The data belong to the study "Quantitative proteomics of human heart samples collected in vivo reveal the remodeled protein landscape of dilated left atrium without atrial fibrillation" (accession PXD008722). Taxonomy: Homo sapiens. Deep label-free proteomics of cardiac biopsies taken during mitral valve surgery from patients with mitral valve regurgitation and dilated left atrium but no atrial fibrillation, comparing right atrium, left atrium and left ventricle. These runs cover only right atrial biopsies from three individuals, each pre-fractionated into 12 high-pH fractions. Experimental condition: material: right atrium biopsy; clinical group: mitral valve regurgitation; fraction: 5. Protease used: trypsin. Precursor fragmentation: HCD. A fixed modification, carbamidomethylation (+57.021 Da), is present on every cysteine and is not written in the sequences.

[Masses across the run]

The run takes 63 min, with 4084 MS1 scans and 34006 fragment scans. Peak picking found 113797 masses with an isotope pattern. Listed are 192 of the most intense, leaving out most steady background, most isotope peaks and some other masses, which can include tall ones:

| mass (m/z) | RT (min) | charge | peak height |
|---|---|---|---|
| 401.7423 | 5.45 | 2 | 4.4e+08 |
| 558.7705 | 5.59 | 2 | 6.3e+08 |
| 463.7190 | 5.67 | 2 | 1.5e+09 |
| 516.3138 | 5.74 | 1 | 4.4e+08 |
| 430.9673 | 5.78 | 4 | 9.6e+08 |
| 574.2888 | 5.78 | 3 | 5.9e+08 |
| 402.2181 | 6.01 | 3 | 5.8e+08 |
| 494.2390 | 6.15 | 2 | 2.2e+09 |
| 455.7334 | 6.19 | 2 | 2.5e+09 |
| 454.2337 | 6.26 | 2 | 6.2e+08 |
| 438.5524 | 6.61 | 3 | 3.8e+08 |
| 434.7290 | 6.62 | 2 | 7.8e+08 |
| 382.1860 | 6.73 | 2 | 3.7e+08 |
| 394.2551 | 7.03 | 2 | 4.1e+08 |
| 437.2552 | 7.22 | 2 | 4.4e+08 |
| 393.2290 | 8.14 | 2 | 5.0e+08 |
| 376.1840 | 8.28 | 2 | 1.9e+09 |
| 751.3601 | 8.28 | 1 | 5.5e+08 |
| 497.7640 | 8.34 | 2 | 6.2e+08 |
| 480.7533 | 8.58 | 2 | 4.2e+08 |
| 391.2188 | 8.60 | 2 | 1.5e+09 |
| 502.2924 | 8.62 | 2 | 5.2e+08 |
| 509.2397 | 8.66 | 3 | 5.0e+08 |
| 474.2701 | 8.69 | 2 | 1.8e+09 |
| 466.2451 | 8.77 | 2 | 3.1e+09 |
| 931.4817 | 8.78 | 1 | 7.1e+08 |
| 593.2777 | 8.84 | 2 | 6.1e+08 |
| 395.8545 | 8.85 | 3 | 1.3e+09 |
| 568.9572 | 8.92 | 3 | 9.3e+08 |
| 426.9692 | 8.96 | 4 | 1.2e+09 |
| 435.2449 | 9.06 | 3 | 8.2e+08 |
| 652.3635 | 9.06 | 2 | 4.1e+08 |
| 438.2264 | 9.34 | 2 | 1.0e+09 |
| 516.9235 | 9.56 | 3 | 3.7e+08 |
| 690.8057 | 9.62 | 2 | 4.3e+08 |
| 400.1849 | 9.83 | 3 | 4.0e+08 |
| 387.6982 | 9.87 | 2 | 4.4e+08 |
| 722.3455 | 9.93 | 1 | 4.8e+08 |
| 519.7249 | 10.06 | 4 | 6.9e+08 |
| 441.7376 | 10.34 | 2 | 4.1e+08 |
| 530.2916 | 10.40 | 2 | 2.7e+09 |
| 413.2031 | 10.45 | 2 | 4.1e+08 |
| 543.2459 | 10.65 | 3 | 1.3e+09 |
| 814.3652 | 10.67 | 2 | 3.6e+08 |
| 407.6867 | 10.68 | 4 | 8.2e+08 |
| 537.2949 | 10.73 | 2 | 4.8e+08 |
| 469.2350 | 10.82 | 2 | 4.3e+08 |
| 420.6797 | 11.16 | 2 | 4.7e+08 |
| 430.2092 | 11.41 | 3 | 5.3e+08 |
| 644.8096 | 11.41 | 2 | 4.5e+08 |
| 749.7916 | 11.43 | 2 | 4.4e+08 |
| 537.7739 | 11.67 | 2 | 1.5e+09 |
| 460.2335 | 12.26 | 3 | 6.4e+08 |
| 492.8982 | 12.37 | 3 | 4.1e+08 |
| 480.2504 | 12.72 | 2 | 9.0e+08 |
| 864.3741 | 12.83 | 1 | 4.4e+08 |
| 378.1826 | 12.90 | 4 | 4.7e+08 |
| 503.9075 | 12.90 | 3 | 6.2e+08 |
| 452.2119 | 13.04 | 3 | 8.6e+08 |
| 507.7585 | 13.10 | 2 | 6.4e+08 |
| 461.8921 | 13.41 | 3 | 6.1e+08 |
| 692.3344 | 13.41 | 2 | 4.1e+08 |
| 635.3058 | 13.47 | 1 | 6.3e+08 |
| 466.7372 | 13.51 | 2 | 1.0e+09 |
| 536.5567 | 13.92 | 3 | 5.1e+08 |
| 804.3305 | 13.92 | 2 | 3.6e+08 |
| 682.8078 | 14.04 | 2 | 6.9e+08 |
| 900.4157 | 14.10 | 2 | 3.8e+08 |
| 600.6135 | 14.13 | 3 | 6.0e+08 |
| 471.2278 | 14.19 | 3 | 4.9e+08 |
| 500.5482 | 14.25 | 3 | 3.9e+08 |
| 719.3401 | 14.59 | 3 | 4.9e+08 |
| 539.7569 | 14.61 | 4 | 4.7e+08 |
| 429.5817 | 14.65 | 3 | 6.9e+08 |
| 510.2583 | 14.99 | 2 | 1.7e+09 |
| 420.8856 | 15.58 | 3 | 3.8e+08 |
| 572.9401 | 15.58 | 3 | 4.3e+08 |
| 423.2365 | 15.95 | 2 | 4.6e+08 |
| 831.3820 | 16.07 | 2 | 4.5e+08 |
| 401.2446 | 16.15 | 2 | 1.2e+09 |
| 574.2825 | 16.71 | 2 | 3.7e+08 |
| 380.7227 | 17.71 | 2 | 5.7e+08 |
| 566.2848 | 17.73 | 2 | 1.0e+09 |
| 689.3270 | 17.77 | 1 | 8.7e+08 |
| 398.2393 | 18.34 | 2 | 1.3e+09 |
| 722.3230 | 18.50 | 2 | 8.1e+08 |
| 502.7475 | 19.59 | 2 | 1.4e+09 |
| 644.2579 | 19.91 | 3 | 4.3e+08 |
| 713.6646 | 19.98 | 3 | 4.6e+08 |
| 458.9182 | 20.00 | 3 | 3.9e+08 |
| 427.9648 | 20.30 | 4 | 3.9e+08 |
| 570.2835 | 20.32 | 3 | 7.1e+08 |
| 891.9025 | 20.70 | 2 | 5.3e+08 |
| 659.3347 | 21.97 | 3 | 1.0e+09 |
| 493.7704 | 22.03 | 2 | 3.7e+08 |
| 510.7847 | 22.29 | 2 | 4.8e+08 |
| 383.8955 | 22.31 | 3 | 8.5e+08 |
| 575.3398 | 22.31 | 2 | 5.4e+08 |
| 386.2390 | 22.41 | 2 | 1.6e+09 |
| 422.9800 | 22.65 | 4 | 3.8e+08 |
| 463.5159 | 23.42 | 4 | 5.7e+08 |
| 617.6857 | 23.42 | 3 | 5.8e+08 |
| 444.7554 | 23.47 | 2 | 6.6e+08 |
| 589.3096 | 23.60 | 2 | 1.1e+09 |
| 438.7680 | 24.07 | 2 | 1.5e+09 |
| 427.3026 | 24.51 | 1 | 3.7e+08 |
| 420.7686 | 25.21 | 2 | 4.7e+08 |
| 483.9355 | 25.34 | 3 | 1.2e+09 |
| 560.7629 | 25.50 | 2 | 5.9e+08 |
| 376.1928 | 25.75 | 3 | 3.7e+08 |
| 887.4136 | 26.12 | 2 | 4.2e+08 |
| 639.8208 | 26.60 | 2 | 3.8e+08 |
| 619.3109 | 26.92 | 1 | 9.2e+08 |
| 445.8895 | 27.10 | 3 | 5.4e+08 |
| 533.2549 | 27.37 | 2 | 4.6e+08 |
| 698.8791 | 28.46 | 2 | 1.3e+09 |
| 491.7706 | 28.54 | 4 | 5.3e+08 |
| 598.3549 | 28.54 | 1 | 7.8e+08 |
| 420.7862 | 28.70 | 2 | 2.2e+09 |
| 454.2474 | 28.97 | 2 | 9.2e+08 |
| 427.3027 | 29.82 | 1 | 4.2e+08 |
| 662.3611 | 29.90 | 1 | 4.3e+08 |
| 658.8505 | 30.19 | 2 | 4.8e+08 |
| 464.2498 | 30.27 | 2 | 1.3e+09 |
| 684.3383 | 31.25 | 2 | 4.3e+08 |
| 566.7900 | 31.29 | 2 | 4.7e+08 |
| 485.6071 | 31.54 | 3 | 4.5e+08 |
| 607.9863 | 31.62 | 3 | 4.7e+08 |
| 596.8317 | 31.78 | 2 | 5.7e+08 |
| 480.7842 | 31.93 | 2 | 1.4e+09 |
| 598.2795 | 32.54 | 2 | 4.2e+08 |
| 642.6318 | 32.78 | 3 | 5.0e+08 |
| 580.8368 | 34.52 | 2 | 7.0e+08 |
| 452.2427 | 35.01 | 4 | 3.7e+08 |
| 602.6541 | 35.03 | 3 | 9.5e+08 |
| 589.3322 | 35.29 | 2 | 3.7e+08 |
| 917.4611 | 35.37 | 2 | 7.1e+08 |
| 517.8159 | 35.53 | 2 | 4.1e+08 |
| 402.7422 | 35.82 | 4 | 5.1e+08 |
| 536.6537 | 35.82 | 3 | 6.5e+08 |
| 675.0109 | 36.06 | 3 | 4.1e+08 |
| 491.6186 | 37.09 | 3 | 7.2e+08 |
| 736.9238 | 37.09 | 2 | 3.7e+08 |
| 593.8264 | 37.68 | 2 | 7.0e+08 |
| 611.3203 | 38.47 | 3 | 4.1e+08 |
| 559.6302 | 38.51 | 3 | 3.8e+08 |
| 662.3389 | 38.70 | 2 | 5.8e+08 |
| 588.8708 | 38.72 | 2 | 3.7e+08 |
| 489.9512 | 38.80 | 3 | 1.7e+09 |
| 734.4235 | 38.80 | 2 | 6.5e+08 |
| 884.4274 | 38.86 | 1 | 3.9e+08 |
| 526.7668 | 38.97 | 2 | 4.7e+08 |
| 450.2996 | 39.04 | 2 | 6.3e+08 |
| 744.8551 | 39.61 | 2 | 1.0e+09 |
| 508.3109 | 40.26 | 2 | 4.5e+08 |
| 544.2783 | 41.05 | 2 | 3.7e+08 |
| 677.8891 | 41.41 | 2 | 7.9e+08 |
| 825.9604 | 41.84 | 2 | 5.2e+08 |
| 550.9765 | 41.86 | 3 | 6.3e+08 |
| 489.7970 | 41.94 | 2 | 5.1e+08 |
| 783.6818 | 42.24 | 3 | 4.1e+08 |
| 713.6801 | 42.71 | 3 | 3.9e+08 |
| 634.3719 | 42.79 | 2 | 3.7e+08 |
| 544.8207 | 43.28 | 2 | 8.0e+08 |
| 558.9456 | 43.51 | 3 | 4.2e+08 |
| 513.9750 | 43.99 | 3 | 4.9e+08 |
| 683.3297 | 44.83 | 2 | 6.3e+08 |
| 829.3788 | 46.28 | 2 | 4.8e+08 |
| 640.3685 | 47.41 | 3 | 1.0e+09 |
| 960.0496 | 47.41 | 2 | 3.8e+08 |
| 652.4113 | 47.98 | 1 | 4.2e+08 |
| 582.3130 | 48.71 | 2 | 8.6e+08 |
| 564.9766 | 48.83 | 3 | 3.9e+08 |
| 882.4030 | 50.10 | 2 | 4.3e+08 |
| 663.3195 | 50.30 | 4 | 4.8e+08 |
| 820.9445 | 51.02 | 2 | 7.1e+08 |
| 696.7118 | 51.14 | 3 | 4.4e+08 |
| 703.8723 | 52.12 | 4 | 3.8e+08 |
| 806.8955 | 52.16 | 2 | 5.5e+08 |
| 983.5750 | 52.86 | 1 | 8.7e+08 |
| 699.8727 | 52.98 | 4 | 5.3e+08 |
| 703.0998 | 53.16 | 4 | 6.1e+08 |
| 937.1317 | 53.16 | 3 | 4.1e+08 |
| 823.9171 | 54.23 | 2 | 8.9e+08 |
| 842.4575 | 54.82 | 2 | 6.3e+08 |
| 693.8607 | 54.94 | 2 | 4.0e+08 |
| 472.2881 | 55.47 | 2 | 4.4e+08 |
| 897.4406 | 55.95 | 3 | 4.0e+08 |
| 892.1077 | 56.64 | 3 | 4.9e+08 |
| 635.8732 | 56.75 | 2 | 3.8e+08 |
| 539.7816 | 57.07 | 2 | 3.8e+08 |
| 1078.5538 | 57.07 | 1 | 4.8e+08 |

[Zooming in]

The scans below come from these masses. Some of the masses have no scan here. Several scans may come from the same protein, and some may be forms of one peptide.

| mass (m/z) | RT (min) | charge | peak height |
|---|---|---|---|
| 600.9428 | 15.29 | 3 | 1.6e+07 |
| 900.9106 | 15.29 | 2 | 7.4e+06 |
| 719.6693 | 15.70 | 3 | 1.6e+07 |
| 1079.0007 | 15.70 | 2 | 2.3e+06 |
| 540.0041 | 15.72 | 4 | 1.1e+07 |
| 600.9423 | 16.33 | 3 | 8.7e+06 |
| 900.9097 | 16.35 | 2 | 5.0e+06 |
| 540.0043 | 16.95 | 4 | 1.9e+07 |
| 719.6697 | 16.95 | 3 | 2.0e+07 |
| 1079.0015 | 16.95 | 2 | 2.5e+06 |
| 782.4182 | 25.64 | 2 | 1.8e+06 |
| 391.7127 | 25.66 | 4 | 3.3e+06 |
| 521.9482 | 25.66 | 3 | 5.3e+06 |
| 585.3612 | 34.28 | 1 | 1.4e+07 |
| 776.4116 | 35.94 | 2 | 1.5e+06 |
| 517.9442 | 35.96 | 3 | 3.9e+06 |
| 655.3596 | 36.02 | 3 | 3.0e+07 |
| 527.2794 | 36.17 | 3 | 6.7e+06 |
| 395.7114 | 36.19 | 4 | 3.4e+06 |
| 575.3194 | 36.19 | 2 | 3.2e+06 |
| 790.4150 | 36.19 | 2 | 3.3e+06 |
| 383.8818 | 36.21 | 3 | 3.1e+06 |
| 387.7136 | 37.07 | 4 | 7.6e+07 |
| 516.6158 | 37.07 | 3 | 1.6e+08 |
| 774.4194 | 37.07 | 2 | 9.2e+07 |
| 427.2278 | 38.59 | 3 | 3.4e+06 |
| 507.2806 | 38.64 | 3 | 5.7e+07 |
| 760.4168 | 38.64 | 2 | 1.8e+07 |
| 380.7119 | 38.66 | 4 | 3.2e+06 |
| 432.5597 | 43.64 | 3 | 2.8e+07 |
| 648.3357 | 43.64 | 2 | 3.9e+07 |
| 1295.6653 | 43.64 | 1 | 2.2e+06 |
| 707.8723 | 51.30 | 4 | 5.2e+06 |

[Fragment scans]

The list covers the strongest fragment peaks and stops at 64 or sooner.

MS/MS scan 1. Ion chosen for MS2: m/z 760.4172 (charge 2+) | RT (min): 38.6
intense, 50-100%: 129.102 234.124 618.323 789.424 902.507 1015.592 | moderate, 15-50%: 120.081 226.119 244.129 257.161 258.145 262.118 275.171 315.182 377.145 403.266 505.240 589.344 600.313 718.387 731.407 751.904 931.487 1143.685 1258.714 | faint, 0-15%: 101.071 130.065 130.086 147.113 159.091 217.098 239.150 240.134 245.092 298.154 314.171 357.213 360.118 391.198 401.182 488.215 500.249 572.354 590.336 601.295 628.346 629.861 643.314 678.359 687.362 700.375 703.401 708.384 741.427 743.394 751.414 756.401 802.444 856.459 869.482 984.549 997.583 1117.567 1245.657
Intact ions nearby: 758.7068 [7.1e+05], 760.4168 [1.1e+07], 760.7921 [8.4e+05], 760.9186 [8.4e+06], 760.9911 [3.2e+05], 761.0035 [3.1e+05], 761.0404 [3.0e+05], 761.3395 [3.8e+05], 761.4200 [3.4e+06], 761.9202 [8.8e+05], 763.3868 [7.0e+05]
Sequence: NFDKILAEWKQK
Confidence: secure
Peak assignments:
mz,ion
101.071,immonium Q
120.081,immonium F
129.102,y1-H2O
130.086,y1-NH3
147.113,y1
159.091,immonium W
234.124,a2
244.129,int DK
245.092,b2-NH3
257.161,y2-H2O
258.145,y2-NH3
262.118,b2
275.171,y2
314.171,int LAE
315.182,int WK
357.213,int DKI
360.118,b3-NH3
377.145,b3
391.198,int FDK
403.266,y3
488.215,b4-NH3
500.249,int LAEW
505.240,b4
589.344,y4
600.313,b5-H2O
601.295,b5-NH3
618.323,b5
629.861,y10++
678.359,b11-H2O++
687.362,b11++
700.375,y5-H2O
703.401,y11++
718.387,y5
731.407,b6
751.414,precursor-H2O++
751.904,precursor-NH3++
789.424,y6
802.444,b7
902.507,y7
931.487,b8
997.583,y8-H2O
1015.592,y8
1117.567,b9
1143.685,y9
1245.657,b10
1258.714,y10

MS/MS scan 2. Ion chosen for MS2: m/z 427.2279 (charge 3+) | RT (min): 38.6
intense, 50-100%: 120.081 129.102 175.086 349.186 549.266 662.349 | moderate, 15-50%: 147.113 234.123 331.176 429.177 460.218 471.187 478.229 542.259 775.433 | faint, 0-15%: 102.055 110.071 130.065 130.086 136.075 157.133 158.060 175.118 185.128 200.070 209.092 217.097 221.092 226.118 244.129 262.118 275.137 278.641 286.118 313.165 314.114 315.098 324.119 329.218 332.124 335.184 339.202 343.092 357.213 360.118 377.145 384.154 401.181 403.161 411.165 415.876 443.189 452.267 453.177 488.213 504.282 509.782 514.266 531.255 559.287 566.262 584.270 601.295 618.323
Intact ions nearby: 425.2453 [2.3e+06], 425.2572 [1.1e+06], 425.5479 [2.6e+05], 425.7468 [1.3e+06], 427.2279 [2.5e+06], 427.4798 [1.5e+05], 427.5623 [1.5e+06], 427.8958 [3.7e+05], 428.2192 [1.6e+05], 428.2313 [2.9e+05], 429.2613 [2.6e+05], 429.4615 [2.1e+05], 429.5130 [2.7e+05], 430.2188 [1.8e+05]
Relative to scan 1, the neutral mass is about 240.16 Da lighter. Recurring here: scan 1's b2, b3, b5 and y1. Moved by the same mass: scan 1's y4 to 349.186 (y2 here), y5 to 478.229 (y3 here), y6 to 549.266 (y4 here), y7 to 662.349 (y5 here), y8 to 775.433 (y6 here).
Sequence: NFDKILAEW[Oxidation]K
Confidence: favoured
Peak assignments:
mz,ion
102.055,immonium E
120.081,immonium F
129.102,y1-H2O
130.086,y1-NH3
147.113,y1
157.133,int LA-CO
185.128,int LA
234.123,a2
244.129,int DK
262.118,b2
275.137,y4++
314.114,int EW[Oxidation]-H2O
331.176,y2-H2O
332.124,int EW[Oxidation]
349.186,y2
357.213,int DKI
360.118,b3-NH3
377.145,b3
403.161,int AEW[Oxidation]
452.267,y7++
460.218,y3-H2O
478.229,y3
488.213,b4-NH3
504.282,int FDKI
509.782,y8++
531.255,y4-H2O
549.266,y4
601.295,b5-NH3
618.323,b5
662.349,y5
775.433,y6

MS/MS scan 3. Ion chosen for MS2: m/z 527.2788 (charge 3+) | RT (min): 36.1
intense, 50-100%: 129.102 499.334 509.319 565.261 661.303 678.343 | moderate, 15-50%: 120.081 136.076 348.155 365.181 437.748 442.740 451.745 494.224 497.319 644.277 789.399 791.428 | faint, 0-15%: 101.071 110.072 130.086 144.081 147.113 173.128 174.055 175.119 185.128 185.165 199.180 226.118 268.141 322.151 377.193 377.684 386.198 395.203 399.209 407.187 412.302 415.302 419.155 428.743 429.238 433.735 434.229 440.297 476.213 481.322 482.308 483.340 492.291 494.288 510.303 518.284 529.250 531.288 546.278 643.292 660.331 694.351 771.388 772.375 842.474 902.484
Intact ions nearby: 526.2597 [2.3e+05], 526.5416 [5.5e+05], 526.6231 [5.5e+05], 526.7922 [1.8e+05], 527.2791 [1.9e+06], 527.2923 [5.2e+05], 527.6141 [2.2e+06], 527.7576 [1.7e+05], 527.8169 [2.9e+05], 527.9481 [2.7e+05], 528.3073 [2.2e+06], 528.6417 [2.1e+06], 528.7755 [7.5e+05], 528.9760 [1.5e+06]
Sequence: QRNFDKILAEW[Dioxidation]K
Confidence: probable
Peak assignments:
mz,ion
101.071,a1
120.081,immonium F
129.102,y1-H2O
130.086,y1-NH3
147.113,y1
185.128,int LA
268.141,b2-NH3
322.151,b5-H2O++
348.155,y2-NH3
365.181,y2
386.198,b6-H2O++
395.203,b6++
399.209,b3
419.155,int AEW[Dioxidation]
442.740,b7-H2O++
451.745,b7++
476.213,y3-H2O
494.224,y3
518.284,a4
529.250,b4-NH3
546.278,b4
565.261,y4
643.292,b5-H2O
644.277,b5-NH3
660.331,y5-H2O
661.303,b5
678.343,y5
771.388,b6-H2O
772.375,b6-NH3
789.399,b6
791.428,y6
902.484,b7

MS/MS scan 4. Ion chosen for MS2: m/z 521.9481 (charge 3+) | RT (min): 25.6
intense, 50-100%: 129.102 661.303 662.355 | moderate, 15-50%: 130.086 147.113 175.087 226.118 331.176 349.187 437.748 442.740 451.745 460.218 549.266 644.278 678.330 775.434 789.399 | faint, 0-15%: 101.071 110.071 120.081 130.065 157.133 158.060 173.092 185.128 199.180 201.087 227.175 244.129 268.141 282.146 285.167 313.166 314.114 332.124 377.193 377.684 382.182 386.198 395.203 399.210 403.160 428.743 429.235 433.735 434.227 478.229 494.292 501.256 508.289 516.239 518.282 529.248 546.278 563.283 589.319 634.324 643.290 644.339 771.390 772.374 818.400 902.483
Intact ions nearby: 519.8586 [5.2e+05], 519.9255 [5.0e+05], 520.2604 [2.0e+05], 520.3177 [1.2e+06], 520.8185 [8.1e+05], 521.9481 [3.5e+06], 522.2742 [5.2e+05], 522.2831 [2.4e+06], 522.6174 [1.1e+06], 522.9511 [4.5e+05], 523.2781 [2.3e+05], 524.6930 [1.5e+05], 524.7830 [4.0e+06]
Relative to scan 3, this peptide measures about 15.99 Da lighter. The peaks in common include scan 3's b3, b4, b5, b6, b6++, b7, b7++ and y1. Shifted by that mass: that scan's y2 to 349.187, y3 to 478.229, y4 to 549.266, y5 to 662.355, y6 to 775.434.
Sequence: QRNFDKILAEW[Oxidation]K
Confidence: probable
Peak assignments:
mz,ion
101.071,a1
120.081,immonium F
129.102,y1-H2O
130.086,y1-NH3
147.113,y1
157.133,int LA-CO
173.092,int AE-CO
185.128,int LA
199.180,int IL-CO
201.087,int AE
227.175,int IL
244.129,int DK
268.141,b2-NH3
285.167,b2
314.114,int EW[Oxidation]-H2O
331.176,y2-H2O
332.124,int EW[Oxidation]
349.187,y2
382.182,b3-NH3
386.198,b6-H2O++
395.203,b6++
399.210,b3
403.160,int AEW[Oxidation]
442.740,b7-H2O++
451.745,b7++
460.218,y3-H2O
478.229,y3
508.289,b8++
518.282,a4
529.248,b4-NH3
546.278,b4
549.266,y4
643.290,b5-H2O
644.278,b5-NH3
644.339,y5-H2O
661.303,b5
662.355,y5
771.390,b6-H2O
772.374,b6-NH3
775.434,y6
789.399,b6
902.483,b7

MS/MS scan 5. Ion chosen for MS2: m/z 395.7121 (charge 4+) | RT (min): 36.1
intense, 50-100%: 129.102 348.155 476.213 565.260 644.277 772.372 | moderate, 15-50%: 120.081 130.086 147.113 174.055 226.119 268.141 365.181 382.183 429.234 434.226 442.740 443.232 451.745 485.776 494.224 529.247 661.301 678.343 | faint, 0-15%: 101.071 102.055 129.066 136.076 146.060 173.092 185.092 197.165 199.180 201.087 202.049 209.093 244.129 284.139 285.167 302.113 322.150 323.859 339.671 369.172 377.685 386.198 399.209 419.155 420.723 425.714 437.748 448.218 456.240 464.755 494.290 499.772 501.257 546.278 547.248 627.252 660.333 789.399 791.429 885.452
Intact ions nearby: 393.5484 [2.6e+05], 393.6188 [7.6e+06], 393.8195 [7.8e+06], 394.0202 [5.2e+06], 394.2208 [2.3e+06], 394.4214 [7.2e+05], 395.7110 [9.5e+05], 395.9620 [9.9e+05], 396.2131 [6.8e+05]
Same neutral mass as scan 3, at another charge and at about the same time. Shared peaks include scan 3's b6, b7++, y1, y2, y3, y4, y5 and y6.
Sequence: QRNFDKILAEW[Dioxidation]K
Confidence: probable
Peak assignments:
mz,ion
101.071,a1
102.055,immonium E
120.081,immonium F
129.102,y1-H2O
130.086,y1-NH3
147.113,y1
173.092,int AE-CO
201.087,int AE
244.129,int DK
268.141,b2-NH3
285.167,b2
322.150,b5-H2O++
348.155,y2-NH3
365.181,y2
382.183,b3-NH3
386.198,b6-H2O++
399.209,b3
419.155,int AEW[Dioxidation]
442.740,b7-H2O++
443.232,b7-NH3++
451.745,b7++
476.213,y3-H2O
494.224,y3
499.772,b8-NH3++
529.247,b4-NH3
546.278,b4
547.248,y4-H2O
565.260,y4
644.277,b5-NH3
660.333,y5-H2O
661.301,b5
678.343,y5
772.372,b6-NH3
789.399,b6
791.429,y6
885.452,b7-NH3

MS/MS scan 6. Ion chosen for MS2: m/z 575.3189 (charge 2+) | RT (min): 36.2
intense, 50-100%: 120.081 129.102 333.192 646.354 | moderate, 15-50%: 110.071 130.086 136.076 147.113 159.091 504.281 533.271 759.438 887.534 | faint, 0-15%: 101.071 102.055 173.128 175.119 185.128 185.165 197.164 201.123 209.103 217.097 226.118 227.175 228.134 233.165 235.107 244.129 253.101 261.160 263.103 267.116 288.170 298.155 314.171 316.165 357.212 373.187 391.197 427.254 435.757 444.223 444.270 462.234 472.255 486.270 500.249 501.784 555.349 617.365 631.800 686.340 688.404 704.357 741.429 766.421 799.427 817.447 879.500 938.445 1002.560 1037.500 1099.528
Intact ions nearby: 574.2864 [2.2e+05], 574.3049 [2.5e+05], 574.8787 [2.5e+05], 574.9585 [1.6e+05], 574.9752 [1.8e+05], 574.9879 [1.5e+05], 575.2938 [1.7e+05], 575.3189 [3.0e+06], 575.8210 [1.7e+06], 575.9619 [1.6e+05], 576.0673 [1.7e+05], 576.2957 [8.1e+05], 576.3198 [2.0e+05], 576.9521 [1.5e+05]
Sequence: FDKILAEWK
Confidence: secure
Peak assignments:
mz,ion
102.055,immonium E
120.081,immonium F
129.102,y1-H2O
130.086,y1-NH3
147.113,y1
159.091,immonium W
185.128,int LA
227.175,int IL
235.107,a2
244.129,b4-NH3++
263.103,b2
314.171,int LAE
316.165,y2-NH3
333.192,y2
357.212,int DKI
373.187,b3-H2O
391.197,b3
427.254,int ILAE
435.757,y7-NH3++
444.223,y3-H2O
444.270,y7++
462.234,y3
486.270,b4-H2O
500.249,int LAEW
501.784,y8++
504.281,b4
533.271,y4
617.365,b5
646.354,y5
688.404,b6
741.429,y6-H2O
759.438,y6
799.427,b7-H2O
817.447,b7
887.534,y7
1002.560,y8

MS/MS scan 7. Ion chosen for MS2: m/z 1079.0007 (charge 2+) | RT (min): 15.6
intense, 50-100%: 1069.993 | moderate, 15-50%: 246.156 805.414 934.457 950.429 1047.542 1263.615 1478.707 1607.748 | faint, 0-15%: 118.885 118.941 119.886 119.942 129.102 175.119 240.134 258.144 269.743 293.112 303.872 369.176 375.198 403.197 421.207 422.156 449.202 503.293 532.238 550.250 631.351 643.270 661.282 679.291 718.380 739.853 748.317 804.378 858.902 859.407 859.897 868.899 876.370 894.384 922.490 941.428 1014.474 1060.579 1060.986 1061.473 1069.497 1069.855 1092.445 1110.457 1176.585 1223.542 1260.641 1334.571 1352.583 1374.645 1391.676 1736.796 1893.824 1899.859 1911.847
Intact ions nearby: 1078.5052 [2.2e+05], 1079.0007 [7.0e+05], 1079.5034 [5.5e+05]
Sequence: Q[Deamidated]KYEESQSELESSQKEAR
Confidence: secure
Peak assignments:
mz,ion
175.119,y1
240.134,b2-H2O
246.156,y2
258.144,b2
293.112,int YE
375.198,y3
403.197,b3-H2O
421.207,b3
422.156,int YEE
503.293,y4
532.238,b4-H2O
550.250,b4
631.351,y5
661.282,b5-H2O
679.291,b5
718.380,y6
739.853,y13++
748.317,b6-H2O
804.378,y14++
805.414,y7
859.897,y15-H2O++
868.899,y15++
876.370,b7-H2O
894.384,b7
934.457,y8
941.428,y16-H2O++
950.429,y16++
1014.474,y17++
1047.542,y9
1069.993,precursor-H2O++
1092.445,b9-H2O
1110.457,b9
1176.585,y10
1223.542,b10
1263.615,y11
1334.571,b11-H2O
1352.583,b11
1374.645,y12-NH3
1391.676,y12
1478.707,y13
1607.748,y14
1736.796,y15
1893.824,b16-H2O
1899.859,y16
1911.847,b16

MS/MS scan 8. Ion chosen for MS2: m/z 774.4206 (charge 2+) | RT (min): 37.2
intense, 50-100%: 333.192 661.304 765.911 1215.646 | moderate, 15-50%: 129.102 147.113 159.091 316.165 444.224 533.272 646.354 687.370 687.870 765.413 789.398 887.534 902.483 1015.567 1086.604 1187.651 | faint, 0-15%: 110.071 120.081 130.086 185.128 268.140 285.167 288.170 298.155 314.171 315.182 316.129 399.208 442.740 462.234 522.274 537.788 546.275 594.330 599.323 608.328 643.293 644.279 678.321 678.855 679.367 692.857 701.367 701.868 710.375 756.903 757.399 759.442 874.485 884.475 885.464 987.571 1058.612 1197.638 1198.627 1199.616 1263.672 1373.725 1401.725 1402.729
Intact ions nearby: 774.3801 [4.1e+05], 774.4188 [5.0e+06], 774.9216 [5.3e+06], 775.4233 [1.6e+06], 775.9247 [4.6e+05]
Compared with scan 4, this peptide measures about 16.00 Da lighter. Recurring here: scan 4's b2, b3, b4, b5, b6, b7 and y1. Moved by the same mass: that scan's y2 to 333.192, y3 to 462.234, y4 to 533.272, y5 to 646.354, y6 to 759.442.
Sequence: QRNFDKILAEWK
Confidence: secure
Peak assignments:
mz,ion
120.081,immonium F
129.102,y1-H2O
130.086,y1-NH3
147.113,y1
159.091,immonium W
185.128,int LA
268.140,b2-NH3
285.167,b2
314.171,int LAE
315.182,y2-H2O
316.129,int EW
316.165,y2-NH3
333.192,y2
399.208,b3
442.740,b7-H2O++
444.224,y3-H2O
462.234,y3
533.272,y4
546.275,b4
599.323,b10-H2O++
608.328,b10++
643.293,b5-H2O
644.279,b5-NH3
646.354,y5
661.304,b5
692.857,b11-NH3++
701.367,b11++
701.868,b11++ 13C
759.442,y6
765.413,precursor-H2O++
765.911,precursor-NH3++
789.398,b6
874.485,a7
884.475,b7-H2O
885.464,b7-NH3
887.534,y7
902.483,b7
987.571,a8
1015.567,b8
1058.612,a9
1086.604,b9
1187.651,a10
1197.638,b10-H2O
1198.627,b10-NH3
1215.646,b10
1263.672,y10
1373.725,a11
1401.725,b11
1402.729,b11 13C

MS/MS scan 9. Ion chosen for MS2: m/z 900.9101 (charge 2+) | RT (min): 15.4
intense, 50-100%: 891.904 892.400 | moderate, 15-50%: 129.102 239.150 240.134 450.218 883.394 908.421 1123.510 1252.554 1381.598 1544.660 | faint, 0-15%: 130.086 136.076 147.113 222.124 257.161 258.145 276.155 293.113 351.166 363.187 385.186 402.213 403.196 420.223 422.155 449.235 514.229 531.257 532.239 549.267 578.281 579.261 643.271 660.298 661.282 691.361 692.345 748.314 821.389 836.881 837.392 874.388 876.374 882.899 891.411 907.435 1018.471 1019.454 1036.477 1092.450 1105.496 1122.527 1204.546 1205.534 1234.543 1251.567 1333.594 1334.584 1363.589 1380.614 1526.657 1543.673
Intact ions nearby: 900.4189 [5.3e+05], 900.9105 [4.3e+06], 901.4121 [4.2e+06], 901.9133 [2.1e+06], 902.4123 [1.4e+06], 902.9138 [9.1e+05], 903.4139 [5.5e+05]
Sequence: QKYEESQSELESSQ[Deamidated]K
Confidence: secure
Peak assignments:
mz,ion
129.102,y1-H2O
130.086,y1-NH3
136.076,immonium Y
147.113,y1
239.150,b2-H2O
240.134,b2-NH3
257.161,b2
258.145,y2-H2O
276.155,y2
293.113,int YE
363.187,y3
402.213,b3-H2O
403.196,b3-NH3
420.223,b3
422.155,int YEE
450.218,y4
531.257,b4-H2O
532.239,b4-NH3
549.267,b4
579.261,y5
660.298,b5-H2O
661.282,b5-NH3
692.345,y6
748.314,b6-NH3
821.389,y7
836.881,y14++
876.374,b7-NH3
891.904,precursor-H2O++
892.400,precursor-NH3++
908.421,y8
1018.471,y9-H2O
1019.454,y9-NH3
1036.477,y9
1092.450,b9-NH3
1105.496,y10-H2O
1123.510,y10
1204.546,b10-H2O
1205.534,b10-NH3
1234.543,y11-H2O
1252.554,y11
1333.594,b11-H2O
1334.584,b11-NH3
1363.589,y12-H2O
1381.598,y12
1526.657,y13-H2O
1544.660,y13

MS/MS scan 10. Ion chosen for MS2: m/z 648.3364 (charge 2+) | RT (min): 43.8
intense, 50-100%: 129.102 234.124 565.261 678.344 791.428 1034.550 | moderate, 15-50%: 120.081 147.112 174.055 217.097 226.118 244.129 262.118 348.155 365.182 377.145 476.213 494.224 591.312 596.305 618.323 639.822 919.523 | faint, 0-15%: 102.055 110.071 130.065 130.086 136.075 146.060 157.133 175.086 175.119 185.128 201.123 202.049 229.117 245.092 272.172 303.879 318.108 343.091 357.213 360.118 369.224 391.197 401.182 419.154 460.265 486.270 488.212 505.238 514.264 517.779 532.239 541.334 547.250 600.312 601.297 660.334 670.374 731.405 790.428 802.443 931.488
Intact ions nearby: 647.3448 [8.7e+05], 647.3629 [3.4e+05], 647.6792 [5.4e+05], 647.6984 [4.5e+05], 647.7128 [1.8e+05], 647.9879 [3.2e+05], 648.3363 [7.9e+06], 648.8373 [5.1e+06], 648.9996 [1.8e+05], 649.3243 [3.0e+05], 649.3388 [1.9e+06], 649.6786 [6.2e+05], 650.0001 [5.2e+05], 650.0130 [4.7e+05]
Relative to scan 3, the neutral mass is about 284.16 Da lighter. Shared peaks include scan 3's y1, y2, y3, y4, y5 and y6. Shifted by that mass: scan 3's b4 to 262.118 (b2 here), b5 to 377.145 (b3 here), b6 to 505.238 (b4 here), b7 to 618.323 (b5 here).
Sequence: NFDKILAEW[Dioxidation]K
Confidence: probable
Peak assignments:
mz,ion
102.055,immonium E
120.081,immonium F
129.102,y1-H2O
130.086,y1-NH3
147.112,y1
157.133,int LA-CO
185.128,int LA
234.124,a2
244.129,int DK
245.092,b2-NH3
262.118,b2
348.155,y2-NH3
357.213,int DKI
360.118,b3-NH3
365.182,y2
377.145,b3
391.197,int FDK
419.154,int AEW[Dioxidation]
460.265,y7++
476.213,y3-H2O
488.212,b4-NH3
494.224,y3
505.238,b4
517.779,y8++
532.239,int LAEW[Dioxidation]
547.250,y4-H2O
565.261,y4
591.312,y9++
600.312,b5-H2O
601.297,b5-NH3
618.323,b5
639.822,precursor-NH3++
660.334,y5-H2O
678.344,y5
731.405,b6
791.428,y6
802.443,b7
919.523,y7
931.488,b8
1034.550,y8

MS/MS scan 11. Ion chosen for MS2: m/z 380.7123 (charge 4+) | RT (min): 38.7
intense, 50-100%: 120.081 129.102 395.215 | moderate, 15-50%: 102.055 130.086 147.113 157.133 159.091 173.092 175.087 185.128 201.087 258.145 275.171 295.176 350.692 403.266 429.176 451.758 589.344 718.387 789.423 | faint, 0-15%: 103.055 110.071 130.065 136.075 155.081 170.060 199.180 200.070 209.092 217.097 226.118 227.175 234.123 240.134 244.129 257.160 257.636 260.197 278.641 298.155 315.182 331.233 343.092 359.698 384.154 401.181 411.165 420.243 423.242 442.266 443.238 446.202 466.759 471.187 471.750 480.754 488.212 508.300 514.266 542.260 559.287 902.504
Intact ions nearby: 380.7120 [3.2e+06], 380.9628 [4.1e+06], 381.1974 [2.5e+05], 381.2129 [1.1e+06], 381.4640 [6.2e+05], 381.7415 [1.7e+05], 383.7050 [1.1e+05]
Same neutral mass as scan 1, at another charge and at about the same time. Shared peaks include that scan's y1, y2, y3, y4, y5, y6 and y7.
Sequence: NFDKILAEWKQK
Confidence: secure
Peak assignments:
mz,ion
102.055,immonium E
120.081,immonium F
129.102,y1-H2O
130.086,y1-NH3
147.113,y1
157.133,int LA-CO
159.091,immonium W
173.092,int AE-CO
185.128,int LA
199.180,int IL-CO
201.087,int AE
227.175,int IL
234.123,a2
240.134,y5+++
244.129,int DK
257.160,y2-H2O
258.145,y2-NH3
275.171,y2
295.176,y4++
315.182,int WK
350.692,y5-H2O++
359.698,y5++
395.215,y6++
403.266,y3
420.243,y10+++
443.238,int WKQ
451.758,y7++
488.212,b4-NH3
508.300,y8++
559.287,b9++
589.344,y4
718.387,y5
789.423,y6
902.504,y7

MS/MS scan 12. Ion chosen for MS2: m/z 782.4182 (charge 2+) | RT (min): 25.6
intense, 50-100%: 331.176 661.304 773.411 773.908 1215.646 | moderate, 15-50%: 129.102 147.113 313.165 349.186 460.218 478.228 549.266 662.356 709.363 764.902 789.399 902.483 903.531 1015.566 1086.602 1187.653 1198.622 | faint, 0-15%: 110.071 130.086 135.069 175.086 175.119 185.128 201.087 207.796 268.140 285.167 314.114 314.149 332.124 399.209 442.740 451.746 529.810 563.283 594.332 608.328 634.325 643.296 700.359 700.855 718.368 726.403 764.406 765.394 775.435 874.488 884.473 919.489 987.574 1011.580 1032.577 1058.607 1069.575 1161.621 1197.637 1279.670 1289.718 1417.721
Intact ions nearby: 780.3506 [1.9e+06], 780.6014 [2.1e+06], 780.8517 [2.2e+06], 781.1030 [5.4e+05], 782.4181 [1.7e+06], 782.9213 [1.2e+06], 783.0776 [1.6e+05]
The same neutral mass as scan 4, at another charge and at about the same time. Recurring here: scan 4's b7, b7++, y1, y2, y3, y4, y5 and y6.
Sequence: QRNFDKILAEW[Oxidation]K
Confidence: probable
Peak assignments:
mz,ion
129.102,y1-H2O
130.086,y1-NH3
147.113,y1
185.128,int LA
201.087,int AE
268.140,b2-NH3
285.167,b2
314.114,int EW[Oxidation]-H2O
331.176,y2-H2O
332.124,int EW[Oxidation]
349.186,y2
399.209,b3
442.740,b7-H2O++
451.746,b7++
460.218,y3-H2O
478.228,y3
549.266,y4
608.328,b10++
643.296,b5-H2O
661.304,b5
662.356,y5
700.359,b11-H2O++
700.855,b11-NH3++
709.363,b11++
773.411,precursor-H2O++
773.908,precursor-NH3++
775.435,y6
789.399,b6
874.488,a7
884.473,b7-H2O
902.483,b7
903.531,y7
987.574,a8
1015.566,b8
1058.607,a9
1069.575,b9-NH3
1086.602,b9
1187.653,a10
1197.637,b10-H2O
1198.622,b10-NH3
1215.646,b10
1279.670,y10
1417.721,b11

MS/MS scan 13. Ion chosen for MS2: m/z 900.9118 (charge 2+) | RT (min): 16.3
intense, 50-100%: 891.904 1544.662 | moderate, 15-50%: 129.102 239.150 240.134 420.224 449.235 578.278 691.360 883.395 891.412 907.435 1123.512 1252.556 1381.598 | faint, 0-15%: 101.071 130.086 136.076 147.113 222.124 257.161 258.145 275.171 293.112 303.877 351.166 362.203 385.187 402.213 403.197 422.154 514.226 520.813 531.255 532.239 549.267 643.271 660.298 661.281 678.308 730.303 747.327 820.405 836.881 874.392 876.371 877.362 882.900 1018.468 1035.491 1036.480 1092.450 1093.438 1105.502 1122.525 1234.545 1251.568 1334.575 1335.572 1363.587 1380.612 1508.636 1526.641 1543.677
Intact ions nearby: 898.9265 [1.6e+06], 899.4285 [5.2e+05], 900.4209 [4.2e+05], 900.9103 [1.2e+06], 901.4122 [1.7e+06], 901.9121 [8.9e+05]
The same precursor as scan 9. A modification may sit on another residue here, which would move the fragments between the two sites. Recurring here: scan 9's b4, y1, y9, y10, y11, y12, y13 and y14++.
Sequence: QKYEESQ[Deamidated]SELESSQK
Confidence: secure
Peak assignments:
mz,ion
101.071,a1
129.102,y1-H2O
130.086,y1-NH3
136.076,immonium Y
147.113,y1
239.150,b2-H2O
240.134,b2-NH3
257.161,b2
258.145,y2-NH3
275.171,y2
293.112,int YE
362.203,y3
402.213,b3-H2O
403.197,b3-NH3
420.224,b3
422.154,int YEE
449.235,y4
531.255,b4-H2O
532.239,b4-NH3
549.267,b4
578.278,y5
660.298,b5-H2O
661.281,b5-NH3
678.308,b5
691.360,y6
747.327,b6-H2O
820.405,y7
836.881,y14++
876.371,b7-H2O
877.362,b7-NH3
891.904,precursor-H2O++
907.435,y8
1018.468,y9-H2O
1036.480,y9
1092.450,b9-H2O
1093.438,b9-NH3
1105.502,y10-H2O
1123.512,y10
1234.545,y11-H2O
1252.556,y11
1334.575,b11-H2O
1335.572,b11-H2O 13C
1363.587,y12-H2O
1381.598,y12
1508.636,b13-H2O
1526.641,b13
1544.662,y13

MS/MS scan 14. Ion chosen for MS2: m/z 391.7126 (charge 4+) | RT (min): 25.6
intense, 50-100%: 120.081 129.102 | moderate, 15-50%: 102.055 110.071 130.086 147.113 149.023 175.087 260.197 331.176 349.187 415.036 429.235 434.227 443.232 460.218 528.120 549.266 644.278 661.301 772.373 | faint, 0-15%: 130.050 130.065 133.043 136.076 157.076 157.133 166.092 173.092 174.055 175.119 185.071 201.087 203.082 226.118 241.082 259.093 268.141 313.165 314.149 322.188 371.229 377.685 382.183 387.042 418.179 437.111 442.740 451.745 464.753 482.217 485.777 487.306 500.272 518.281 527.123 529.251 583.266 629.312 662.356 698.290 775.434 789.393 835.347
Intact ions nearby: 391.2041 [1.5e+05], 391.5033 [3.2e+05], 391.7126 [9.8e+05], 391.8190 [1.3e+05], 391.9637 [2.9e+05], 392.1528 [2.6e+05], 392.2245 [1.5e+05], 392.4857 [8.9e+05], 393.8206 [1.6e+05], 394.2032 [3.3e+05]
Same neutral mass as scan 12, in a different charge state and at about the same time. Shared peaks include that scan's b5, b6, b7++, y1, y2, y4, y5 and y6.
Sequence: QRNFDKILAEW[Oxidation]K
Confidence: probable
Peak assignments:
mz,ion
102.055,immonium E
120.081,immonium F
129.102,y1-H2O
130.086,y1-NH3
147.113,y1
173.092,int AE-CO
201.087,int AE
268.141,b2-NH3
331.176,y2-H2O
349.187,y2
382.183,b3-NH3
442.740,b7-H2O++
443.232,b7-NH3++
451.745,b7++
460.218,y3-H2O
529.251,b4-NH3
549.266,y4
644.278,b5-NH3
661.301,b5
662.356,y5
772.373,b6-NH3
775.434,y6
789.393,b6

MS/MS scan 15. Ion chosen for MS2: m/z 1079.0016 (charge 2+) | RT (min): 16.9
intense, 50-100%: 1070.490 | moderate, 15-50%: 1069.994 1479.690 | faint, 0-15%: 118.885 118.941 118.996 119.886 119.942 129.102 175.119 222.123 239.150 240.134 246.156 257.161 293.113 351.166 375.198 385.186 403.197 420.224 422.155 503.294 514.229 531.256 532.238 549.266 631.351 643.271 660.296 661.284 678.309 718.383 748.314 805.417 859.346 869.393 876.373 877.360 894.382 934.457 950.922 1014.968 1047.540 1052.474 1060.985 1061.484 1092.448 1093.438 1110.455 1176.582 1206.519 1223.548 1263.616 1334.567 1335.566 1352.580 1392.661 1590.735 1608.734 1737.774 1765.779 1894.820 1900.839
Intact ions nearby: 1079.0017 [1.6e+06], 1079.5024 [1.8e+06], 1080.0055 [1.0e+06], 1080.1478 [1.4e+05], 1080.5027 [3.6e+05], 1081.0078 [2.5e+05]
Same precursor as scan 7. A modification may sit on another residue here, which would move the fragments between the two sites. Recurring here: scan 7's y4, y5, y6, y7, y8, y9, y10 and y11.
Sequence: QKYEESQ[Deamidated]SELESSQKEAR
Confidence: secure
Peak assignments:
mz,ion
175.119,y1
239.150,b2-H2O
240.134,b2-NH3
246.156,y2
257.161,b2
293.113,int YE
375.198,y3
403.197,b3-NH3
420.224,b3
422.155,int YEE
503.294,y4
531.256,b4-H2O
532.238,b4-NH3
549.266,b4
631.351,y5
660.296,b5-H2O
661.284,b5-NH3
678.309,b5
718.383,y6
748.314,b6-NH3
805.417,y7
869.393,y15++
876.373,b7-H2O
877.360,b7-NH3
894.382,b7
934.457,y8
950.922,y16++
1014.968,y17++
1047.540,y9
1069.994,precursor-H2O++
1070.490,precursor-NH3++
1092.448,b9-H2O
1093.438,b9-NH3
1110.455,b9
1176.582,y10
1206.519,b10-NH3
1223.548,b10
1263.616,y11
1334.567,b11-H2O
1335.566,b11-NH3
1352.580,b11
1392.661,y12
1479.690,y13
1590.735,y14-H2O
1608.734,y14
1737.774,y15
1765.779,b15-NH3
1894.820,b16-NH3
1900.839,y16

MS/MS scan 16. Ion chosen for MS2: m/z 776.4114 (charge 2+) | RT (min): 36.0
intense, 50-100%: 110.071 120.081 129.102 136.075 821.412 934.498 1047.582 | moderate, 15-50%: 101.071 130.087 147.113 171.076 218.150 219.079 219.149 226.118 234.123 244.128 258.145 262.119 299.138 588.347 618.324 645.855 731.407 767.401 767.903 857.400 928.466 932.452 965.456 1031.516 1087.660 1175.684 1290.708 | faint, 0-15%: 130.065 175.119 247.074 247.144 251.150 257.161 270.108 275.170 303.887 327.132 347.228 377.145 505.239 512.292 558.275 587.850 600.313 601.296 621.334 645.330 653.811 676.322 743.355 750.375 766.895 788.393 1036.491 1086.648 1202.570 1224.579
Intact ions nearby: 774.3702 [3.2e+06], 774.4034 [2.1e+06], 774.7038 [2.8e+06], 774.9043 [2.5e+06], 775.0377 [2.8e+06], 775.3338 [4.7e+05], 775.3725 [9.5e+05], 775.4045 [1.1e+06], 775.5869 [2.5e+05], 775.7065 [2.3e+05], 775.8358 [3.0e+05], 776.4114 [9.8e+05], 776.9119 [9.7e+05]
Relative to scan 11, this peptide measures about 31.99 Da heavier. Shared peaks include that scan's y1 and y2. Moved by the same mass: that scan's y4 to 621.334, y5 to 750.375, y6 to 821.412, y7 to 934.498.
Sequence: NFDKILAEW[Dioxidation]KQK
Confidence: probable
Peak assignments:
mz,ion
101.071,immonium Q
120.081,immonium F
129.102,y1-H2O
130.087,y1-NH3
147.113,y1
234.123,a2
244.128,int DK
257.161,y2-H2O
258.145,y2-NH3
262.119,b2
275.170,y2
377.145,b3
505.239,b4
588.347,y9++
600.313,b5-H2O
601.296,b5-NH3
618.324,b5
621.334,y4
645.855,y10++
731.407,b6
750.375,y5
767.401,precursor-H2O++
767.903,precursor-NH3++
821.412,y6
934.498,y7
1047.582,y8
1175.684,y9
1290.708,y10

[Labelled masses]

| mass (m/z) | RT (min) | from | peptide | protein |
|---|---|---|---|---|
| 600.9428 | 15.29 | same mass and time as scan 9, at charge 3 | QKYEESQSELESSQ[Deamidated]K | MYH6 (or a close relative) |
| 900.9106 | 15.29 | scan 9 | QKYEESQSELESSQ[Deamidated]K | MYH6 (or a close relative) |
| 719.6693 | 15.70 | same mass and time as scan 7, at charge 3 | Q[Deamidated]KYEESQSELESSQKEAR | MYH6 (or a close relative) |
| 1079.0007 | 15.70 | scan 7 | Q[Deamidated]KYEESQSELESSQKEAR | MYH6 (or a close relative) |
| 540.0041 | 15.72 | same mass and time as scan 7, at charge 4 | Q[Deamidated]KYEESQSELESSQKEAR | MYH6 (or a close relative) |
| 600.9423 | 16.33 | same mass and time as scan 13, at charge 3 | QKYEESQ[Deamidated]SELESSQK | MYH6 (or a close relative) |
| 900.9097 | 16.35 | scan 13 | QKYEESQ[Deamidated]SELESSQK | MYH6 (or a close relative) |
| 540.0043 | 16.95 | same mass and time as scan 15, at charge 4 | QKYEESQ[Deamidated]SELESSQKEAR | MYH6 (or a close relative) |
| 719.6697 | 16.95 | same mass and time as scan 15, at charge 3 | QKYEESQ[Deamidated]SELESSQKEAR | MYH6 (or a close relative) |
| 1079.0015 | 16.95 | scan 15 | QKYEESQ[Deamidated]SELESSQKEAR | MYH6 (or a close relative) |
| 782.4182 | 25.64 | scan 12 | QRNFDKILAEW[Oxidation]K | MYH6 (or a close relative) |
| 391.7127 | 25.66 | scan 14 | QRNFDKILAEW[Oxidation]K | MYH6 (or a close relative) |
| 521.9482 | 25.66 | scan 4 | QRNFDKILAEW[Oxidation]K | MYH6 (or a close relative) |
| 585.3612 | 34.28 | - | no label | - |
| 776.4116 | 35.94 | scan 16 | NFDKILAEW[Dioxidation]KQK | MYH6 (or a close relative) |
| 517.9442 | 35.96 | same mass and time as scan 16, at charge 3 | NFDKILAEW[Dioxidation]KQK | MYH6 (or a close relative) |
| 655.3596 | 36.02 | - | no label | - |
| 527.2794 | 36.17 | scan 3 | QRNFDKILAEW[Dioxidation]K | MYH6 (or a close relative) |
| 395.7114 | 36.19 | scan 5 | QRNFDKILAEW[Dioxidation]K | MYH6 (or a close relative) |
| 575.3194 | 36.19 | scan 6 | FDKILAEWK | MYH6 (or a close relative) |
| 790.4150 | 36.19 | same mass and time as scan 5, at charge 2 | QRNFDKILAEW[Dioxidation]K | MYH6 (or a close relative) |
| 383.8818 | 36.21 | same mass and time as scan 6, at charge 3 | FDKILAEWK | MYH6 (or a close relative) |
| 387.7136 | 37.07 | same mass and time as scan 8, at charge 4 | QRNFDKILAEWK | MYH6 (or a close relative) |
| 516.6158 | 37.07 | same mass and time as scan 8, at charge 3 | QRNFDKILAEWK | MYH6 (or a close relative) |
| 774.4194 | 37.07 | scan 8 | QRNFDKILAEWK | MYH6 (or a close relative) |
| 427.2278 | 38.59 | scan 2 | NFDKILAEW[Oxidation]K (uncertain) | MYH6 (or a close relative), if the peptide is right |
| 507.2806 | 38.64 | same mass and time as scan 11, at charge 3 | NFDKILAEWKQK | MYH6 (or a close relative) |
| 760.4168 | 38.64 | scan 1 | NFDKILAEWKQK | MYH6 (or a close relative) |
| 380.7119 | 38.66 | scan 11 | NFDKILAEWKQK | MYH6 (or a close relative) |
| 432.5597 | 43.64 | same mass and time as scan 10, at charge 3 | NFDKILAEW[Dioxidation]K | MYH6 (or a close relative) |
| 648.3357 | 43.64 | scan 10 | NFDKILAEW[Dioxidation]K | MYH6 (or a close relative) |
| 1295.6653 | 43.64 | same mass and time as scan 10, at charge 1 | NFDKILAEW[Dioxidation]K | MYH6 (or a close relative) |
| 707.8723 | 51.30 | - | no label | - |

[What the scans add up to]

- Scans 1, 3, 4, 5, 6, 7, 8, 9, 10, 11, 12, 13, 14, 15 and 16: 6 peptides of Myosin-6 (MYH6, P13533). These scans cover residues 1448-1477 of its 1939 residues. Each could also come from a close relative. Scan 2 may belong here too.